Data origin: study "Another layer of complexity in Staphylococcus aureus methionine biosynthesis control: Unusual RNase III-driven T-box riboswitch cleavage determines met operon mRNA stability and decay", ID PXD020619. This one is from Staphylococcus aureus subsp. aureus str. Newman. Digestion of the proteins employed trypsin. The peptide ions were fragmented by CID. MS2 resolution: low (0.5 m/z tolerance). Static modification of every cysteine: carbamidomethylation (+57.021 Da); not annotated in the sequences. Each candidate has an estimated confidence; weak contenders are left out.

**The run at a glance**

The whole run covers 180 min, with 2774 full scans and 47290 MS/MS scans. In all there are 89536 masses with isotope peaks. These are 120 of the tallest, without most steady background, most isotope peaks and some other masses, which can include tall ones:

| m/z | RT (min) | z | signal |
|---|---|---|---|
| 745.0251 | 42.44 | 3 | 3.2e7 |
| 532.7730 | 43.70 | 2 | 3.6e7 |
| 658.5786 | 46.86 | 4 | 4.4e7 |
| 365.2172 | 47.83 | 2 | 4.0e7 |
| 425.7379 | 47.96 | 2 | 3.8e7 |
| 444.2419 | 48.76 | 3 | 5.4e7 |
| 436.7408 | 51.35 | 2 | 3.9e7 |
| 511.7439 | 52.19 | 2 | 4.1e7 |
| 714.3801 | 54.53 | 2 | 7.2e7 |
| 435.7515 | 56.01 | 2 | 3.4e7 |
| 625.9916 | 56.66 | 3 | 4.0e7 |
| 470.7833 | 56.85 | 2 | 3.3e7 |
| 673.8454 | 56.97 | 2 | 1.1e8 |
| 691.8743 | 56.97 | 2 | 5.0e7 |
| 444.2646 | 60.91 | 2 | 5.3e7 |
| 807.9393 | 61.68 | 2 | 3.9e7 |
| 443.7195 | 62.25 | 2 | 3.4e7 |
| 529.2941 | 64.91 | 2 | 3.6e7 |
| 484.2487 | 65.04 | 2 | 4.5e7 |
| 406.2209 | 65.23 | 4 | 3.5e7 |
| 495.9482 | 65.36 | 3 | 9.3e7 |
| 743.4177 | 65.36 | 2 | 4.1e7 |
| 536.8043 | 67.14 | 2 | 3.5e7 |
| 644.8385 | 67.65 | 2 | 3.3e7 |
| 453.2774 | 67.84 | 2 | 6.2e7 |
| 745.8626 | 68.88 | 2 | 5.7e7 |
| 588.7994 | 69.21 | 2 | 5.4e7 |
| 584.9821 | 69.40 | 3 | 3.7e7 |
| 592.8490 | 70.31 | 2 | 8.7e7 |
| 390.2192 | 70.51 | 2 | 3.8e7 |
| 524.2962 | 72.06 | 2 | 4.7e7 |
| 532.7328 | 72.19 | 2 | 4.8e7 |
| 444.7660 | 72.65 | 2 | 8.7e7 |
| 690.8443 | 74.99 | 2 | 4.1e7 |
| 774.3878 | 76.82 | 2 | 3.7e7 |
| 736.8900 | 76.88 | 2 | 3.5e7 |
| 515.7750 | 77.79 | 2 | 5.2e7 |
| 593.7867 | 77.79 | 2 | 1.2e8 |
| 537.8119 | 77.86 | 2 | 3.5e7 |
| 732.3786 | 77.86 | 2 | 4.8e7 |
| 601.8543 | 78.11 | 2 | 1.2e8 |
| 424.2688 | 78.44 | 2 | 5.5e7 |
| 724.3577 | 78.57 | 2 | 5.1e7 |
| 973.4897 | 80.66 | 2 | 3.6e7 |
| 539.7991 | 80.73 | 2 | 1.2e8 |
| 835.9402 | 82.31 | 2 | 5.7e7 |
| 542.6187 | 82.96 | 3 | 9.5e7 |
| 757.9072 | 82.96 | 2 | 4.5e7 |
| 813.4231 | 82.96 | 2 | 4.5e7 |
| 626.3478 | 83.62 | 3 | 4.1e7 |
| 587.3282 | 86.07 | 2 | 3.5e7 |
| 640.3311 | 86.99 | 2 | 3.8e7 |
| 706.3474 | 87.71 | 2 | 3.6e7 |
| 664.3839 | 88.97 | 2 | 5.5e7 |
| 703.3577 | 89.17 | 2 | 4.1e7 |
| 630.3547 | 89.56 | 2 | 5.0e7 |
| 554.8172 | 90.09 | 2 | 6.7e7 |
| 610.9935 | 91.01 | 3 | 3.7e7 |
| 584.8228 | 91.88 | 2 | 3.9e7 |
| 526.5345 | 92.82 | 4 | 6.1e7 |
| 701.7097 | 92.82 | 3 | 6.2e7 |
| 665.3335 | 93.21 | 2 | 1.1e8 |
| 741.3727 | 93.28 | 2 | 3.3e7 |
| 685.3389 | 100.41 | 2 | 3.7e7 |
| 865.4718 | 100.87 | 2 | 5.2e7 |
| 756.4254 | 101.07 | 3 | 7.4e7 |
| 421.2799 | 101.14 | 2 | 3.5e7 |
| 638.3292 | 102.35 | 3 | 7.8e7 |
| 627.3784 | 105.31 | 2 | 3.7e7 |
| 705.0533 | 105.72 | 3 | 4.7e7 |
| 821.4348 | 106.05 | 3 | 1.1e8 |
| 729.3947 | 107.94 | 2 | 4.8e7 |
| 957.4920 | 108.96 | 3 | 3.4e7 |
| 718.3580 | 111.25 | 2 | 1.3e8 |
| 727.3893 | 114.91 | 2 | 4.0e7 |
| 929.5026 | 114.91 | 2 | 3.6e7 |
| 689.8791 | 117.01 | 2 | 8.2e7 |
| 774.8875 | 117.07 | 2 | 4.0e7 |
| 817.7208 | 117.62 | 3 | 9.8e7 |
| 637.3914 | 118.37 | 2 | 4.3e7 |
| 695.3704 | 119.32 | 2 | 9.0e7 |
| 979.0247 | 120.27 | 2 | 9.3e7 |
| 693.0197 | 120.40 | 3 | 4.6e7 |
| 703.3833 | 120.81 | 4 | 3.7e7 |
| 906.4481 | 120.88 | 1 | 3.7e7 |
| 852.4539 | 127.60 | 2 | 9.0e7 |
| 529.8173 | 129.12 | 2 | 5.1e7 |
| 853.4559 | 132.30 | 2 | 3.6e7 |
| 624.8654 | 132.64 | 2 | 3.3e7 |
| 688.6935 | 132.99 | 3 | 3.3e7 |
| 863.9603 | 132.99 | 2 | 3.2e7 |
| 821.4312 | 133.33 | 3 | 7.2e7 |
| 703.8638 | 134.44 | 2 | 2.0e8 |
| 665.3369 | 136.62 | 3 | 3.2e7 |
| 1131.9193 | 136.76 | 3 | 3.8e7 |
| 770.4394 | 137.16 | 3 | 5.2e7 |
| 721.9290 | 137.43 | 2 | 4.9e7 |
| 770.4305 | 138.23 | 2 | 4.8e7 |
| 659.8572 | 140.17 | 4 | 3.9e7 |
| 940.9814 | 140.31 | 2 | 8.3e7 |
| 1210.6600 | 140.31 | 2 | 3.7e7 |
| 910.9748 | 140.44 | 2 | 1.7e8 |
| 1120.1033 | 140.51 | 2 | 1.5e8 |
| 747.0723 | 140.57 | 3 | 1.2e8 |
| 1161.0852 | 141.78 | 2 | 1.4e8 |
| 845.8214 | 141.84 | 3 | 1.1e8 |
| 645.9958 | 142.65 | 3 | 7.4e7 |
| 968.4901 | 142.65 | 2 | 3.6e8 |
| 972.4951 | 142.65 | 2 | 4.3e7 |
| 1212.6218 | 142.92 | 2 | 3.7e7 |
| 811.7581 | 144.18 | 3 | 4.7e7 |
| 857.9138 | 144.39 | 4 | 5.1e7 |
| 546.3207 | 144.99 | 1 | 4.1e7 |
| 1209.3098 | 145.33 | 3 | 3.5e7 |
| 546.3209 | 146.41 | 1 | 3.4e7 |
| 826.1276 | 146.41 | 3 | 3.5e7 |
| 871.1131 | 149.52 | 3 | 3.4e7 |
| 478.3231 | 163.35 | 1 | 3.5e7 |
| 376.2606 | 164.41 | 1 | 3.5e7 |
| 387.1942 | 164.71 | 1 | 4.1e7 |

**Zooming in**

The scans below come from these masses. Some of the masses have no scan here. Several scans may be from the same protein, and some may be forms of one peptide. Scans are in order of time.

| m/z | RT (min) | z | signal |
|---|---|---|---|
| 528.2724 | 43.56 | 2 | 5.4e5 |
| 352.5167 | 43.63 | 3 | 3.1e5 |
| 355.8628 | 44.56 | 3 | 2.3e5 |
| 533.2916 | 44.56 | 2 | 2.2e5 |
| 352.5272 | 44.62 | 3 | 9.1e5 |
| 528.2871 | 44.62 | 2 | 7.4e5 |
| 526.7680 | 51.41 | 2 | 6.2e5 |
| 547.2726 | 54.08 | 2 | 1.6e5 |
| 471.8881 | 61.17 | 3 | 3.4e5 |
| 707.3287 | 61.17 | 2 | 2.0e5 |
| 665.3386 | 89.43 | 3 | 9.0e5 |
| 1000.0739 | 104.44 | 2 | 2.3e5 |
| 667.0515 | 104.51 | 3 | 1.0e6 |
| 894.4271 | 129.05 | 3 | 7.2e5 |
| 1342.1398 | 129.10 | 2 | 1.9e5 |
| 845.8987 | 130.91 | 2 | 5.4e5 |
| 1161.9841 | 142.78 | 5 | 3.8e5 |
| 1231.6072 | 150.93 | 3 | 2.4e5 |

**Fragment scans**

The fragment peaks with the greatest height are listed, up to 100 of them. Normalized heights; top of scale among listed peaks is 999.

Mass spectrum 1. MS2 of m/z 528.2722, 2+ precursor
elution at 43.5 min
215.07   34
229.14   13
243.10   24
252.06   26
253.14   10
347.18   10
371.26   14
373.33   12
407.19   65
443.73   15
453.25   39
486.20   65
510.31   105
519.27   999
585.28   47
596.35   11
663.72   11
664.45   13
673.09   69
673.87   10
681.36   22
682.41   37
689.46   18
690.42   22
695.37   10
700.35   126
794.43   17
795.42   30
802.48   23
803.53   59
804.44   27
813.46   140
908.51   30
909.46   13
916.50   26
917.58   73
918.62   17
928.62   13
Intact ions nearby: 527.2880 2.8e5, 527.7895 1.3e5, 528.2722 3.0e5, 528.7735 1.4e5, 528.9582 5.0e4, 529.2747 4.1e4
Proposed sequence: EIIDVDHSK (secure)
From: FeS assembly protein SufD (sufD, A0A0H3KFA1)
Annotated peaks: 486.20 -> y4, 585.28 -> y5, 700.35 -> y6, 813.46 -> y7, 407.19 -> y7++, 243.10 -> b2, 682.41 -> y6-H2O, 795.42 -> y7-H2O, 908.51 -> y8-H2O, 453.25 -> b4-H2O, 215.07 -> a2, 519.27 -> precursor-H2O++

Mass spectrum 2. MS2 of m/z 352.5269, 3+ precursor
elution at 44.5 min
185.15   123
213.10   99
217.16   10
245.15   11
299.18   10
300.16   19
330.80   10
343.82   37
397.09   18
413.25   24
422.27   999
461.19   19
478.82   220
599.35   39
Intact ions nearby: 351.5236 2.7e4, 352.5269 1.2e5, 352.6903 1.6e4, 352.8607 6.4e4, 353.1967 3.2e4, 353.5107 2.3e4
Proposed sequence: VLMLSEHAR (secure)
From: FeS assembly protein SufD (sufD, A0A0H3KFA1)
Annotated peaks: 599.35 -> y5, 422.27 -> y7++, 478.82 -> y8++, 213.10 -> b2, 413.25 -> y7-H2O++, 185.15 -> a2

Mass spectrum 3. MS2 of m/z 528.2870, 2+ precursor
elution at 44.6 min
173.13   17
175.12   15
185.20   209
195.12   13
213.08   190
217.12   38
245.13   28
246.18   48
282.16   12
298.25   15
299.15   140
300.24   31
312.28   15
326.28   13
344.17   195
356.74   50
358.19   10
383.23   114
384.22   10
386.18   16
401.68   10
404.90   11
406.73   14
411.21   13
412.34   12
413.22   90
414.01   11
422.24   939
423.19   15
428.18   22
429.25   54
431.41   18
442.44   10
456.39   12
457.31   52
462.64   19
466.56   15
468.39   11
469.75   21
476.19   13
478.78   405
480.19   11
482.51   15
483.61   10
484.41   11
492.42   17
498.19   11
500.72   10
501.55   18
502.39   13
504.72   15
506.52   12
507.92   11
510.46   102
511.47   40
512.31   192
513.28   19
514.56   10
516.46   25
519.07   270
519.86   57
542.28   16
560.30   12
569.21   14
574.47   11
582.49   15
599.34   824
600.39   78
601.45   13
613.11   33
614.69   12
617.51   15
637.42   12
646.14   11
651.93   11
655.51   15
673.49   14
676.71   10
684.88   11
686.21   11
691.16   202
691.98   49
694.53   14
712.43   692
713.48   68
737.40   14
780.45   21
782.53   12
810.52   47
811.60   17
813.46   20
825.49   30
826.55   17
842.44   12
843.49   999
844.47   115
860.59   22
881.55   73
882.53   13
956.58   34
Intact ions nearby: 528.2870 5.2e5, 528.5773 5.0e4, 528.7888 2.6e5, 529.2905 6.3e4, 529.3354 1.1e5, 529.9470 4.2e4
The same neutral mass as scan 2, in a different charge state and at about the same time. The peaks in common include that scan's b2, y5, y7++ and y8++.
Proposed sequence: VLMLSEHAR (secure)
From: FeS assembly protein SufD (sufD, A0A0H3KFA1)
Annotated peaks: 246.18 -> y2, 383.23 -> y3, 512.31 -> y4, 599.34 -> y5, 712.43 -> y6, 356.74 -> y6++, 843.49 -> y7, 422.24 -> y7++, 956.58 -> y8, 478.78 -> y8++, 213.08 -> b2, 344.17 -> b3, 457.31 -> b4, 810.52 -> b7, 881.55 -> b8, 825.49 -> y7-H2O, 413.22 -> y7-H2O++, 469.75 -> y8-H2O++, 185.20 -> a2, 429.25 -> a4, 519.07 -> precursor-H2O++, 384.22 -> y3 13C, 513.28 -> y4 13C, 600.39 -> y5 13C, 713.48 -> y6 13C, 811.60 -> b7 13C, 826.55 -> y7-H2O 13C, 844.47 -> y7 13C, 882.53 -> b8 13C

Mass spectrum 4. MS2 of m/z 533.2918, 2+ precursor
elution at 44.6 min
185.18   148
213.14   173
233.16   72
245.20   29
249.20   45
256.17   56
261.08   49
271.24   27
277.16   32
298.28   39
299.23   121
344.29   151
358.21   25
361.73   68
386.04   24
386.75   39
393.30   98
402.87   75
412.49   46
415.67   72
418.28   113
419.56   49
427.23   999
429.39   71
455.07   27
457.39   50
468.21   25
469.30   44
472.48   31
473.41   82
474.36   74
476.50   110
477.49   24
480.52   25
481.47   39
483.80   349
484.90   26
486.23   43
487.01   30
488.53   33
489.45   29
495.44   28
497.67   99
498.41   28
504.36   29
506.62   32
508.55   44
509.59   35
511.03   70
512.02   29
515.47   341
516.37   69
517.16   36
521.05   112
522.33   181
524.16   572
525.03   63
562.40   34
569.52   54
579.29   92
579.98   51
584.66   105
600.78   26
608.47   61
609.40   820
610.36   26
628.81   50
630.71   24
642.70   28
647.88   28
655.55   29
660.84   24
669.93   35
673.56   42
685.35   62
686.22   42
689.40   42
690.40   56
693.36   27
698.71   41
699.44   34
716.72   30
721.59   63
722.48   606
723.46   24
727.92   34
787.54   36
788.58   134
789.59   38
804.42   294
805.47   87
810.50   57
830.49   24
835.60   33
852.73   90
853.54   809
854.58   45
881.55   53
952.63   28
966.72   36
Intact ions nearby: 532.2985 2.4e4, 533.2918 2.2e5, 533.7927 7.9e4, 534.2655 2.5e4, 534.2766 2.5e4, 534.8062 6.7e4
Compared with scan 3, this peptide measures about 10.01 Da heavier. Recurring here: that scan's b2, b3, b4, b7 and b8. Shifted by that mass: scan 3's y2 to 256.17, y3 to 393.30, y4 to 522.33, y5 to 609.40, y6 to 722.48.
Proposed sequence: VLMLSEHAR[Label:13C(6)15N(4)] (secure)
From: FeS assembly protein SufD (sufD, A0A0H3KFA1)
Annotated peaks: 185.18 -> y1, 256.17 -> y2, 393.30 -> y3, 522.33 -> y4, 609.40 -> y5, 722.48 -> y6, 853.54 -> y7, 427.23 -> y7++, 483.80 -> y8++, 213.14 -> b2, 344.29 -> b3, 457.39 -> b4, 810.50 -> b7, 881.55 -> b8, 504.36 -> y4-H2O, 418.28 -> y7-H2O++, 524.16 -> precursor-H2O++, 610.36 -> y5 13C, 723.46 -> y6 13C, 854.58 -> y7 13C

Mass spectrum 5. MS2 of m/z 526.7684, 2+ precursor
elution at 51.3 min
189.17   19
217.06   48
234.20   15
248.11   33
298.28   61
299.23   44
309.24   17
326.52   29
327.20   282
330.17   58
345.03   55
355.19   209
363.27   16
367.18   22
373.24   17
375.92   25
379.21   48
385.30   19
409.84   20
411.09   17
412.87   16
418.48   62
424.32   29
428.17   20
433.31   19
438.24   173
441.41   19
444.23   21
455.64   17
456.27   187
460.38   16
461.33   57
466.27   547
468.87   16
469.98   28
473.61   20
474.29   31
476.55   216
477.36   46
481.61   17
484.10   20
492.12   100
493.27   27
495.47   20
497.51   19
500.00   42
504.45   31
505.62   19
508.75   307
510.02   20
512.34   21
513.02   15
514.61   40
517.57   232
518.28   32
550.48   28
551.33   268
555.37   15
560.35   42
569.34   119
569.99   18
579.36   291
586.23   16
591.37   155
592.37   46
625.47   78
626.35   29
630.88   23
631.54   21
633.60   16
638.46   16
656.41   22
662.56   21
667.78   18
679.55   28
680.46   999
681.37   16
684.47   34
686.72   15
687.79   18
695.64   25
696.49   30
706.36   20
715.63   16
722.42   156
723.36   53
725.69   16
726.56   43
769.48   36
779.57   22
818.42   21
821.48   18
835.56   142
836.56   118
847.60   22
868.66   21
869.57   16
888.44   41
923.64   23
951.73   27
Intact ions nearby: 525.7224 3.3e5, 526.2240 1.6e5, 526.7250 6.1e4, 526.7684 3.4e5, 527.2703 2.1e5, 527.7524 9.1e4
Proposed sequence: ESGVTISMTK (secure)
From: Serine-protein kinase RsbW (rsbW, A6QIR1)
Annotated peaks: 248.11 -> y2, 379.21 -> y3, 466.27 -> y4, 579.36 -> y5, 680.46 -> y6, 779.57 -> y7, 923.64 -> y9, 217.06 -> b2, 474.29 -> b5, 818.42 -> y8-H2O, 355.19 -> b4-H2O, 456.27 -> b5-H2O, 569.34 -> b6-H2O, 656.41 -> b7-H2O, 888.44 -> b9-H2O, 517.57 -> precursor-H2O++, 681.37 -> y6 13C

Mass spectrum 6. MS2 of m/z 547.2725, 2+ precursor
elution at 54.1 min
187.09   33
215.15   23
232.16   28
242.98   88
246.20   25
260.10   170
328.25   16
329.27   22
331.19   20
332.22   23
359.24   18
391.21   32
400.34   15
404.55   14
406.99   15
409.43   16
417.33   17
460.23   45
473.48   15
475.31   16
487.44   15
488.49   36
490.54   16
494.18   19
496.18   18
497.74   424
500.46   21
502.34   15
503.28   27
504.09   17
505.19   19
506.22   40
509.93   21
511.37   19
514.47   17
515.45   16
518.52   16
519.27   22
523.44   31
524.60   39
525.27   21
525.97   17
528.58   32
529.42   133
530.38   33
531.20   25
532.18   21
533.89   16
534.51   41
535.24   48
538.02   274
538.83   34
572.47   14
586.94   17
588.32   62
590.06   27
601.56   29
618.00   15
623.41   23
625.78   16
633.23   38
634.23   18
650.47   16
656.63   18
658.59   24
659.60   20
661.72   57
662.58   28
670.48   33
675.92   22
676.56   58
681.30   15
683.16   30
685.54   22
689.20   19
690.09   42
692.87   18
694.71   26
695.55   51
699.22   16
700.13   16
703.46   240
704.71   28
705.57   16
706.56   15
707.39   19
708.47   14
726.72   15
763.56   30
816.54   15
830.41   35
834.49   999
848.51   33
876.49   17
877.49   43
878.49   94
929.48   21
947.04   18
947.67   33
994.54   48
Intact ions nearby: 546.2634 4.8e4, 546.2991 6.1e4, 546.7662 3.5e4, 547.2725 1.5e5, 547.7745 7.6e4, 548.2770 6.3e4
Proposed sequence: VCMDQTIVK (secure)
From: Alanine racemase (alr, A6QIR5) (or a close relative)
Annotated peaks: 246.20 -> y2, 588.32 -> y5, 703.46 -> y6, 834.49 -> y7, 994.54 -> y8, 497.74 -> y8++, 260.10 -> b2, 391.21 -> b3, 506.22 -> b4, 848.51 -> b7, 830.41 -> b7-H2O, 929.48 -> b8-H2O, 232.16 -> a2, 538.02 -> precursor-H2O++

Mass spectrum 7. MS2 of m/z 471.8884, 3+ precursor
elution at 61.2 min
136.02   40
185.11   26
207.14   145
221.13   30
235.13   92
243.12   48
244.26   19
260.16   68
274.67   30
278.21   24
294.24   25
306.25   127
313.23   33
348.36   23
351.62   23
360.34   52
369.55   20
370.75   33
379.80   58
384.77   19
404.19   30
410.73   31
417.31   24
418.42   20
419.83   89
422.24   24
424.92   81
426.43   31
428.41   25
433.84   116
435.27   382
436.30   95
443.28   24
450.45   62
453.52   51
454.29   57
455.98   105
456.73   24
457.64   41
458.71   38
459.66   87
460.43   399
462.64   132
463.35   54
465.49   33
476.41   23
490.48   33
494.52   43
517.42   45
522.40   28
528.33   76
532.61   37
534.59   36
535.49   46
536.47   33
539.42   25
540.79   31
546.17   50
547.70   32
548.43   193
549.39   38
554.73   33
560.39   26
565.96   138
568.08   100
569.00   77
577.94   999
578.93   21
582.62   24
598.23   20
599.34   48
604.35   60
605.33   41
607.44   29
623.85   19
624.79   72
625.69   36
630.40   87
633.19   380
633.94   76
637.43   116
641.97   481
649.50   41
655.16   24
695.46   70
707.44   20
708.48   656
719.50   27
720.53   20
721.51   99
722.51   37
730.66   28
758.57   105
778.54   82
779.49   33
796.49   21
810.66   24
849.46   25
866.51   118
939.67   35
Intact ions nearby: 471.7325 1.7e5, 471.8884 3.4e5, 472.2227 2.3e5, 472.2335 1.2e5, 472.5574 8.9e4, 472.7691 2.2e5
Proposed sequence: MQSKEDFIEMR (secure)
From: Serine-protein kinase RsbW (rsbW, A6QIR1)
Annotated peaks: 306.25 -> y2, 435.27 -> y3, 548.43 -> y4, 695.46 -> y5, 577.94 -> y9++, 641.97 -> y10++, 260.16 -> b2, 604.35 -> b5, 719.50 -> b6, 866.51 -> b7, 433.84 -> b7++, 424.92 -> b7-H2O++, 436.30 -> y3 13C, 549.39 -> y4 13C

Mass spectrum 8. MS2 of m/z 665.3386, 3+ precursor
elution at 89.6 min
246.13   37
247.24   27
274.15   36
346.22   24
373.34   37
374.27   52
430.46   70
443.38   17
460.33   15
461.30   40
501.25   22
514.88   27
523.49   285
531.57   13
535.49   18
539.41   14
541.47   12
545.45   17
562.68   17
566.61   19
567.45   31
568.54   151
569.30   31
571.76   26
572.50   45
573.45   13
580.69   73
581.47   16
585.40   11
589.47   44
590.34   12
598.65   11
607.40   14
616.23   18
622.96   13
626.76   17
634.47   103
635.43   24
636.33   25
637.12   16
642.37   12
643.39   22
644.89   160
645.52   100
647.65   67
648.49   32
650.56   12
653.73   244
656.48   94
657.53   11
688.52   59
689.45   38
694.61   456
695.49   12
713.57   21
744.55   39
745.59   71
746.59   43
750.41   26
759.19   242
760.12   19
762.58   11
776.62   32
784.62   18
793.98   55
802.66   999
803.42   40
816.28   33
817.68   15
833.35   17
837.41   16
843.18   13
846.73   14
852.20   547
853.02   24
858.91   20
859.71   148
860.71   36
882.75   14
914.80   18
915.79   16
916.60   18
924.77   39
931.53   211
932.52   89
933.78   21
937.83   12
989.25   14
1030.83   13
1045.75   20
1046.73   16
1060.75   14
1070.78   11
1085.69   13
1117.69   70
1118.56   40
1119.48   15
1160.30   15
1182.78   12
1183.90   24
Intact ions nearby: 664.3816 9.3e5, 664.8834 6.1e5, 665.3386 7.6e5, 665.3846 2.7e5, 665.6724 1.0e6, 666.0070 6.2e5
Proposed sequence: QYVSEVQDWPKPGVSFK (secure)
From: Adenine phosphoribosyltransferase (apt, A6QHH7)
Annotated peaks: 634.47 -> y6, 859.71 -> y8, 1045.75 -> y9, 523.49 -> y9++, 644.89 -> y11++, 694.61 -> y12++, 759.19 -> y13++, 802.66 -> y14++, 852.20 -> y15++, 274.15 -> b2-H2O, 374.27 -> b3-NH3, 461.30 -> b4-NH3, 931.53 -> b8-H2O, 568.54 -> b9++ or y15+++, 635.43 -> y6 13C, 860.71 -> y8 13C, 932.52 -> b8-H2O 13C, 1046.73 -> y9 13C

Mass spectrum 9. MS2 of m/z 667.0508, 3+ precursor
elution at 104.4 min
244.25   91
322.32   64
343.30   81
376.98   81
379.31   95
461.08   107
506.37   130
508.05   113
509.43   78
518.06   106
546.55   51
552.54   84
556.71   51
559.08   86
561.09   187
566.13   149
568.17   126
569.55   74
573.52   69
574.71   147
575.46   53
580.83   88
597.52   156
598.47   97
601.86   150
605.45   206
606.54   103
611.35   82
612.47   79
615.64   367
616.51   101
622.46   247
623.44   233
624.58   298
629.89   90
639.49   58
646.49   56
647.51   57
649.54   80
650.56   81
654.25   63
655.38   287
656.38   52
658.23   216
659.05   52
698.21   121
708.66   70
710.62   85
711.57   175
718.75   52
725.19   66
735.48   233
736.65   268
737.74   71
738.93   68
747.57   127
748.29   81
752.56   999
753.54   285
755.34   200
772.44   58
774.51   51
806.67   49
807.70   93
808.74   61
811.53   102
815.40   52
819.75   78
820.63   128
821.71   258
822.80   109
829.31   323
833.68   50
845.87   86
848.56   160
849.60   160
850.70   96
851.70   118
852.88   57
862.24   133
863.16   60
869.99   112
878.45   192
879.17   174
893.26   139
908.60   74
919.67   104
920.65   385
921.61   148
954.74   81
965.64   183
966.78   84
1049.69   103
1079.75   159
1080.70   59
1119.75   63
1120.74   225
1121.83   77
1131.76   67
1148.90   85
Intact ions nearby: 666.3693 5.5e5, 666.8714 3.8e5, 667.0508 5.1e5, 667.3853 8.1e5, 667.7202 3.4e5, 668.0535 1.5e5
Proposed sequence: ITALHTALVNGGVFVYVPK (secure)
From: FeS assembly protein SufD (sufD, A0A0H3KFA1)
Annotated peaks: 244.25 -> y2, 343.30 -> y3, 506.37 -> y4, 605.45 -> y5, 752.56 -> y6, 376.98 -> y6++, 851.70 -> y7, 908.60 -> y8, 965.64 -> y9, 1079.75 -> y10, 646.49 -> y12++, 893.26 -> y17++, 920.65 -> b9, 461.08 -> b9++, 518.06 -> b10++, 546.55 -> b11++, 624.58 -> b13++, 698.21 -> b14++, 747.57 -> b15++, 829.31 -> b16++, 735.48 -> y6-NH3, 833.68 -> y7-H2O, 1131.76 -> b12-NH3, 615.64 -> b13-H2O++, 606.54 -> y5 13C, 753.54 -> y6 13C, 852.88 -> y7 13C, 921.61 -> b9 13C, 966.78 -> y9 13C, 1080.70 -> y10 13C

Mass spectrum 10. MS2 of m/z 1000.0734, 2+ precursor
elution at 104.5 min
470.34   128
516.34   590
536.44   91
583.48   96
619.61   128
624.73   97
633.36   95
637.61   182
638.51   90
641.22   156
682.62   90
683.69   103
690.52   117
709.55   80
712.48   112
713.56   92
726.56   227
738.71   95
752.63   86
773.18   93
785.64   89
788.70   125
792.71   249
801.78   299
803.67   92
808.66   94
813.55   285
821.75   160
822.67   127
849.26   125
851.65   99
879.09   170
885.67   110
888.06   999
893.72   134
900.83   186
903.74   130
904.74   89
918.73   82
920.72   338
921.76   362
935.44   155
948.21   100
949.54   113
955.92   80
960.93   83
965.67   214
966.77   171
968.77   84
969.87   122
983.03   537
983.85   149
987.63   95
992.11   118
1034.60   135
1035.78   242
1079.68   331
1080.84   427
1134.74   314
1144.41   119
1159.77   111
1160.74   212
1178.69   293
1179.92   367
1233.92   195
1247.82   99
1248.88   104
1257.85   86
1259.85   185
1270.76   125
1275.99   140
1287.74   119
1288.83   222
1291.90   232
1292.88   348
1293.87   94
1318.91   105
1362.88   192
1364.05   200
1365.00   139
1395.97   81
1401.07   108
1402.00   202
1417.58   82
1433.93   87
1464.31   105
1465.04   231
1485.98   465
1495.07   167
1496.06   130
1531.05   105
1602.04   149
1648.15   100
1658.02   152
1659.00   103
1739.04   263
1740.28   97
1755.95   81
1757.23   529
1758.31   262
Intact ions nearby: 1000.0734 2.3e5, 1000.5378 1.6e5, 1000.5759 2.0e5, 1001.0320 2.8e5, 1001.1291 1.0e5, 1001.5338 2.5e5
Same neutral mass as scan 9, in a different charge state and at about the same time. Recurring here: that scan's b9, y6, y7, y9 and y10.
Proposed sequence: ITALHTALVNGGVFVYVPK (secure)
From: FeS assembly protein SufD (sufD, A0A0H3KFA1)
Annotated peaks: 752.63 -> y6, 851.65 -> y7, 965.67 -> y9, 1079.68 -> y10, 1178.69 -> y11, 1291.90 -> y12, 1362.88 -> y13, 536.44 -> b5, 637.61 -> b6, 821.75 -> b8, 920.72 -> b9, 1034.60 -> b10, 1247.82 -> b13, 1755.95 -> b17, 619.61 -> b6-H2O, 690.52 -> b7-H2O, 803.67 -> b8-H2O, 1739.04 -> b17-NH3, 638.51 -> b6 13C, 1364.05 -> y13 13C

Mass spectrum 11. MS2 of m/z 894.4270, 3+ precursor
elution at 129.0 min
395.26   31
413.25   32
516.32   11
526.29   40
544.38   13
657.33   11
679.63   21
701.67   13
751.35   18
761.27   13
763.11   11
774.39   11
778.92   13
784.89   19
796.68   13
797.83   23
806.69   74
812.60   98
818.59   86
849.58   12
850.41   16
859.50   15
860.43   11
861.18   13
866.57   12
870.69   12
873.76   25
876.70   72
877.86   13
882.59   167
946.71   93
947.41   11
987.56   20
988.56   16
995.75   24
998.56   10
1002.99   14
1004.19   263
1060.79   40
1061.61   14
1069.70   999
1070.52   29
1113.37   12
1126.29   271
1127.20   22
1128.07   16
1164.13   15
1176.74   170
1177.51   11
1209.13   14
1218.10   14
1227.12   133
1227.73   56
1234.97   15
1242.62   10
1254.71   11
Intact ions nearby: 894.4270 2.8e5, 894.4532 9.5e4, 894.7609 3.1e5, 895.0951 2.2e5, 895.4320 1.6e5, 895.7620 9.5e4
Proposed sequence: DITTIMDNGEAYGYATDKIVEYAK (probable)
From: Adenine phosphoribosyltransferase (apt, A6QHH7)
Annotated peaks: 679.63 -> y12++, 946.71 -> y17++, 1004.19 -> y18++, 1069.70 -> y19++, 1126.29 -> y20++, 1176.74 -> y21++, 1227.12 -> y22++, 818.59 -> y22+++, 812.60 -> y22-H2O+++, 413.25 -> b4-H2O, 526.29 -> b5-H2O

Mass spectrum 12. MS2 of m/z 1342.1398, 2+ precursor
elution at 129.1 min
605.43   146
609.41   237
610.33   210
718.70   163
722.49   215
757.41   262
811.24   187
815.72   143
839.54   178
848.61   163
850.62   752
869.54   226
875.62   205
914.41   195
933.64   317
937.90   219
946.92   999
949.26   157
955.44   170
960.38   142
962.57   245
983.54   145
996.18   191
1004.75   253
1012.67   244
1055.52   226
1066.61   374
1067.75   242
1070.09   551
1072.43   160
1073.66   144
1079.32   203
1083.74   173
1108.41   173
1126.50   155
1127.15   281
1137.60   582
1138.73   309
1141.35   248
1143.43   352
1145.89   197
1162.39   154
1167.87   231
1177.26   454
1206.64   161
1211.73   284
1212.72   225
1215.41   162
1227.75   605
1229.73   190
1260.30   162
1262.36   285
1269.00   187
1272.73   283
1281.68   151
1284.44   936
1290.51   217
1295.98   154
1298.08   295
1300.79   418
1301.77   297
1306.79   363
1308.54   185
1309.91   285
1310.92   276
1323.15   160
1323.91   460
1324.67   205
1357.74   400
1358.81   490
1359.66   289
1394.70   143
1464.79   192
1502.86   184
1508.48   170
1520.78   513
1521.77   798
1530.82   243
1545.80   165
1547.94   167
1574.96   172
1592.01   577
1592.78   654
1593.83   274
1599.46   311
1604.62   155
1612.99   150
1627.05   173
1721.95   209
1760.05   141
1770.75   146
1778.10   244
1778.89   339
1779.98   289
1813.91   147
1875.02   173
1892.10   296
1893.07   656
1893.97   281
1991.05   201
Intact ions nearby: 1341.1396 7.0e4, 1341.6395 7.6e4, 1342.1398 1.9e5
Proposed sequence: DITTIMDN[Deamidated]GEAYGYATDKIVEYAK as its M+1 isotope (probable)
From: Adenine phosphoribosyltransferase (apt, A6QHH7)
Annotated peaks: 609.41 -> y5, 722.49 -> y6, 850.62 -> y7, 1066.61 -> y9, 1137.60 -> y10, 1300.79 -> y11, 1357.74 -> y12, 1520.78 -> y13, 1592.01 -> y14, 1893.07 -> y17, 946.92 -> y17++, 1004.75 -> y18++, 1070.09 -> y19++, 1177.26 -> y21++, 1227.75 -> y22++, 1284.44 -> y23++, 962.57 -> b9, 1545.80 -> b14, 1502.86 -> y13-H2O, 1308.54 -> b12-NH3, 1067.75 -> y9 13C, 1138.73 -> y10 13C, 1301.77 -> y11 13C, 1893.97 -> y17 13C

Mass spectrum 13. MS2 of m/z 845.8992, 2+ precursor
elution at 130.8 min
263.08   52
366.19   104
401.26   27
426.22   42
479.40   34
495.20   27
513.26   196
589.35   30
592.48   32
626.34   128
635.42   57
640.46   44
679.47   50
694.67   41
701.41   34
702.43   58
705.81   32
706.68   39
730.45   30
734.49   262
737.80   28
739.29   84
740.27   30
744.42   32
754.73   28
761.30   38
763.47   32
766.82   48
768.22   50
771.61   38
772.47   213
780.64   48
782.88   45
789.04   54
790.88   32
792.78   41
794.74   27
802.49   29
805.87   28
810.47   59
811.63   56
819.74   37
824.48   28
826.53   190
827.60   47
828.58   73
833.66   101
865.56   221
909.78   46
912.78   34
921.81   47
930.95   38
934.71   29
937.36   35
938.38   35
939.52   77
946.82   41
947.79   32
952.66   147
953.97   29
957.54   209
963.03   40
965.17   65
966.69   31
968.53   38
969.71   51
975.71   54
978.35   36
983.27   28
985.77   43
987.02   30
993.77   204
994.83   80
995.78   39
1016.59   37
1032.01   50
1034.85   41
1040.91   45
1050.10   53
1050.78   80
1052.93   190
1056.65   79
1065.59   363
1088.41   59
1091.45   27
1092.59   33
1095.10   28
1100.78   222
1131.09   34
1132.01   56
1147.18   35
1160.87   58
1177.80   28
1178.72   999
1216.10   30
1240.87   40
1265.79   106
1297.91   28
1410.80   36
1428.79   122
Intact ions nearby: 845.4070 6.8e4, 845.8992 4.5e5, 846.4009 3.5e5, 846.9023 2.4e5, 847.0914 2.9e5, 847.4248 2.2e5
Proposed sequence: IKDYDVMSLISYDE (secure)
From: Adenine phosphoribosyltransferase (apt, A6QHH7)
Annotated peaks: 426.22 -> y3, 513.26 -> y4, 626.34 -> y5, 739.29 -> y6, 826.53 -> y7, 957.54 -> y8, 1056.65 -> y9, 635.42 -> b5, 734.49 -> b6, 865.56 -> b7, 952.66 -> b8, 1065.59 -> b9, 1178.72 -> b10, 1265.79 -> b11, 1428.79 -> b12, 772.47 -> b13++, 939.52 -> y8-H2O, 1410.80 -> b12-H2O, 740.27 -> y6 13C, 827.60 -> y7 13C

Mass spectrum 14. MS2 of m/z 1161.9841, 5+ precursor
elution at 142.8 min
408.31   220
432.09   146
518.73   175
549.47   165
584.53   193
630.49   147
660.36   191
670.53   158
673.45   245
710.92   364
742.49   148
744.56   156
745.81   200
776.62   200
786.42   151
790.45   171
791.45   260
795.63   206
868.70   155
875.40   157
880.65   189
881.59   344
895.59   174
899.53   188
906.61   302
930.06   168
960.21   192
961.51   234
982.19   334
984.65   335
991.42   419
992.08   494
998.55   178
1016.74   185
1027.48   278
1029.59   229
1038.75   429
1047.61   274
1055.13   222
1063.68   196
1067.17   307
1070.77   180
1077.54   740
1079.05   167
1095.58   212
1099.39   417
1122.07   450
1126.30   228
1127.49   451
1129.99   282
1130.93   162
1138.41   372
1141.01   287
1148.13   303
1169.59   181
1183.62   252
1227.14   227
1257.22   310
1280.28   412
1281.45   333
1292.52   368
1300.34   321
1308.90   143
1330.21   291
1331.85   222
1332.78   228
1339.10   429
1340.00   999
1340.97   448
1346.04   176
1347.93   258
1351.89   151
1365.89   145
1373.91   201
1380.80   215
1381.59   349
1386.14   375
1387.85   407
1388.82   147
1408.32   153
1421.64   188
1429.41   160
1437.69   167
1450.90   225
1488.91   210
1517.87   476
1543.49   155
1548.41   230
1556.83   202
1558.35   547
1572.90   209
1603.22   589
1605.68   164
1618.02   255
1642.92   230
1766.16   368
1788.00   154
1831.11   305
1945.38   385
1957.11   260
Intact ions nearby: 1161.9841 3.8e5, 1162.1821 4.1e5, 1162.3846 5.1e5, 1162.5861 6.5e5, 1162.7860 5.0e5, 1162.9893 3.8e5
Proposed sequence: no reliable match

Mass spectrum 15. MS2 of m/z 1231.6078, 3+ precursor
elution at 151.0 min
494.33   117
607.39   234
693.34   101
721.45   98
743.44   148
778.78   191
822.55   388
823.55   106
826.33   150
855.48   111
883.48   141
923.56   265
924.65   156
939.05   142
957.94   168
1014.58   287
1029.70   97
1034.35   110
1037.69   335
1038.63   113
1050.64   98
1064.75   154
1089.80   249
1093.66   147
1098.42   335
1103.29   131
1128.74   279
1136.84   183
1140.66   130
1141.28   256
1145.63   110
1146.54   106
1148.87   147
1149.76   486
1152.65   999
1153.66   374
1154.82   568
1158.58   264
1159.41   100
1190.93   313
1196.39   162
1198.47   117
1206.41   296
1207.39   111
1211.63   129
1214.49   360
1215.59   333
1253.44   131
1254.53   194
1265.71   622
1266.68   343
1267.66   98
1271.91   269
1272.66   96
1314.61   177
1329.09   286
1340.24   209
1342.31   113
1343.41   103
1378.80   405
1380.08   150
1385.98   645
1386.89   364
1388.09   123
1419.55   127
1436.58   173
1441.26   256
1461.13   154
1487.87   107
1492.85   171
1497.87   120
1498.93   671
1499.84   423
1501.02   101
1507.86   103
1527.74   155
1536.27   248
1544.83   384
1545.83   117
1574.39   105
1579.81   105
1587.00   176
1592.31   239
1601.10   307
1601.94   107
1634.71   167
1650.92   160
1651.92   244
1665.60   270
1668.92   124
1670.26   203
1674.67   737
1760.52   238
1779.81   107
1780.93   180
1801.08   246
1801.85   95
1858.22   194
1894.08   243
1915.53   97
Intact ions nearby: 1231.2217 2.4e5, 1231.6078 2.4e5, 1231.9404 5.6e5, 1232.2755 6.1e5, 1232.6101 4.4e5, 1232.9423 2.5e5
Proposed sequence: RGITEADASINWALGLMNEGSQIIDNTTNLFGDR (secure)
From: FeS assembly protein SufD (sufD, A0A0H3KFA1)
Annotated peaks: 494.33 -> y4, 607.39 -> y5, 721.45 -> y6, 822.55 -> y7, 923.56 -> y8, 1037.69 -> y9, 1152.65 -> y10, 1265.71 -> y11, 1378.80 -> y12, 1650.92 -> y15, 1894.08 -> y17, 1098.42 -> y20++, 1154.82 -> y21++, 1340.24 -> y24++, 743.44 -> b7, 1014.58 -> b10, 1128.74 -> b11, 1498.93 -> b14, 778.78 -> b15++, 1668.92 -> b16, 1050.64 -> b20++, 1214.49 -> b23++, 1329.09 -> b25++, 1385.98 -> b26++, 1436.58 -> b27++, 823.55 -> y7 13C, 924.65 -> y8 13C, 1038.63 -> y9 13C, 1153.66 -> y10 13C, 1266.68 -> y11 13C, 1499.84 -> b14 13C

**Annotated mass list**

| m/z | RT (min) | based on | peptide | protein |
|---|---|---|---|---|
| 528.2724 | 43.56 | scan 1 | EIIDVDHSK | sufD |
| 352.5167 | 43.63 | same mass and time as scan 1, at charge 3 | EIIDVDHSK | sufD |
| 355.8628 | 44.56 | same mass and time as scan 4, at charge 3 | VLMLSEHAR[Label:13C(6)15N(4)] | sufD |
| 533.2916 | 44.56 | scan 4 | VLMLSEHAR[Label:13C(6)15N(4)] | sufD |
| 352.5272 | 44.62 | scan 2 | VLMLSEHAR | sufD |
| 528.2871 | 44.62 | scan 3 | VLMLSEHAR | sufD |
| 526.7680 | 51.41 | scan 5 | ESGVTISMTK | rsbW |
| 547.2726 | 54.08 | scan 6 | VCMDQTIVK | alr (or a close relative) |
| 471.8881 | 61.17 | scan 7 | MQSKEDFIEMR | rsbW |
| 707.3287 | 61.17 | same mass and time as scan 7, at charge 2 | MQSKEDFIEMR | rsbW |
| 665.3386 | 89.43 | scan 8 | QYVSEVQDWPKPGVSFK | apt |
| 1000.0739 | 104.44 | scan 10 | ITALHTALVNGGVFVYVPK | sufD |
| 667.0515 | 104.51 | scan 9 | ITALHTALVNGGVFVYVPK | sufD |
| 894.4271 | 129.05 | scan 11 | DITTIMDNGEAYGYATDKIVEYAK | apt |
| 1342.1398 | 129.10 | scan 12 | DITTIMDN[Deamidated]GEAYGYATDKIVEYAK as its M+1 isotope | apt |
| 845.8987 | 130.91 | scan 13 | IKDYDVMSLISYDE | apt |
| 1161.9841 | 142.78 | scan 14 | no label | - |
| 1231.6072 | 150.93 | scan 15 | RGITEADASINWALGLMNEGSQIIDNTTNLFGDR | sufD |

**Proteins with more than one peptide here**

- Scans 1, 2, 3, 4, 9, 10 and 15: 4 peptides of FeS assembly protein SufD (sufD, A0A0H3KFA1). These scans cover residues 80-88, 144-162, 247-280 and 349-357 of its 435 residues.
- Scans 5 and 7: 2 peptides of Serine-protein kinase RsbW (rsbW, A6QIR1). These scans cover residues 1-11 and 133-142 of its 159 residues.
- Scans 8, 11, 12 and 13: 3 peptides of Adenine phosphoribosyltransferase (apt, A6QHH7). These scans cover residues 5-45 and 159-172 of its 172 residues.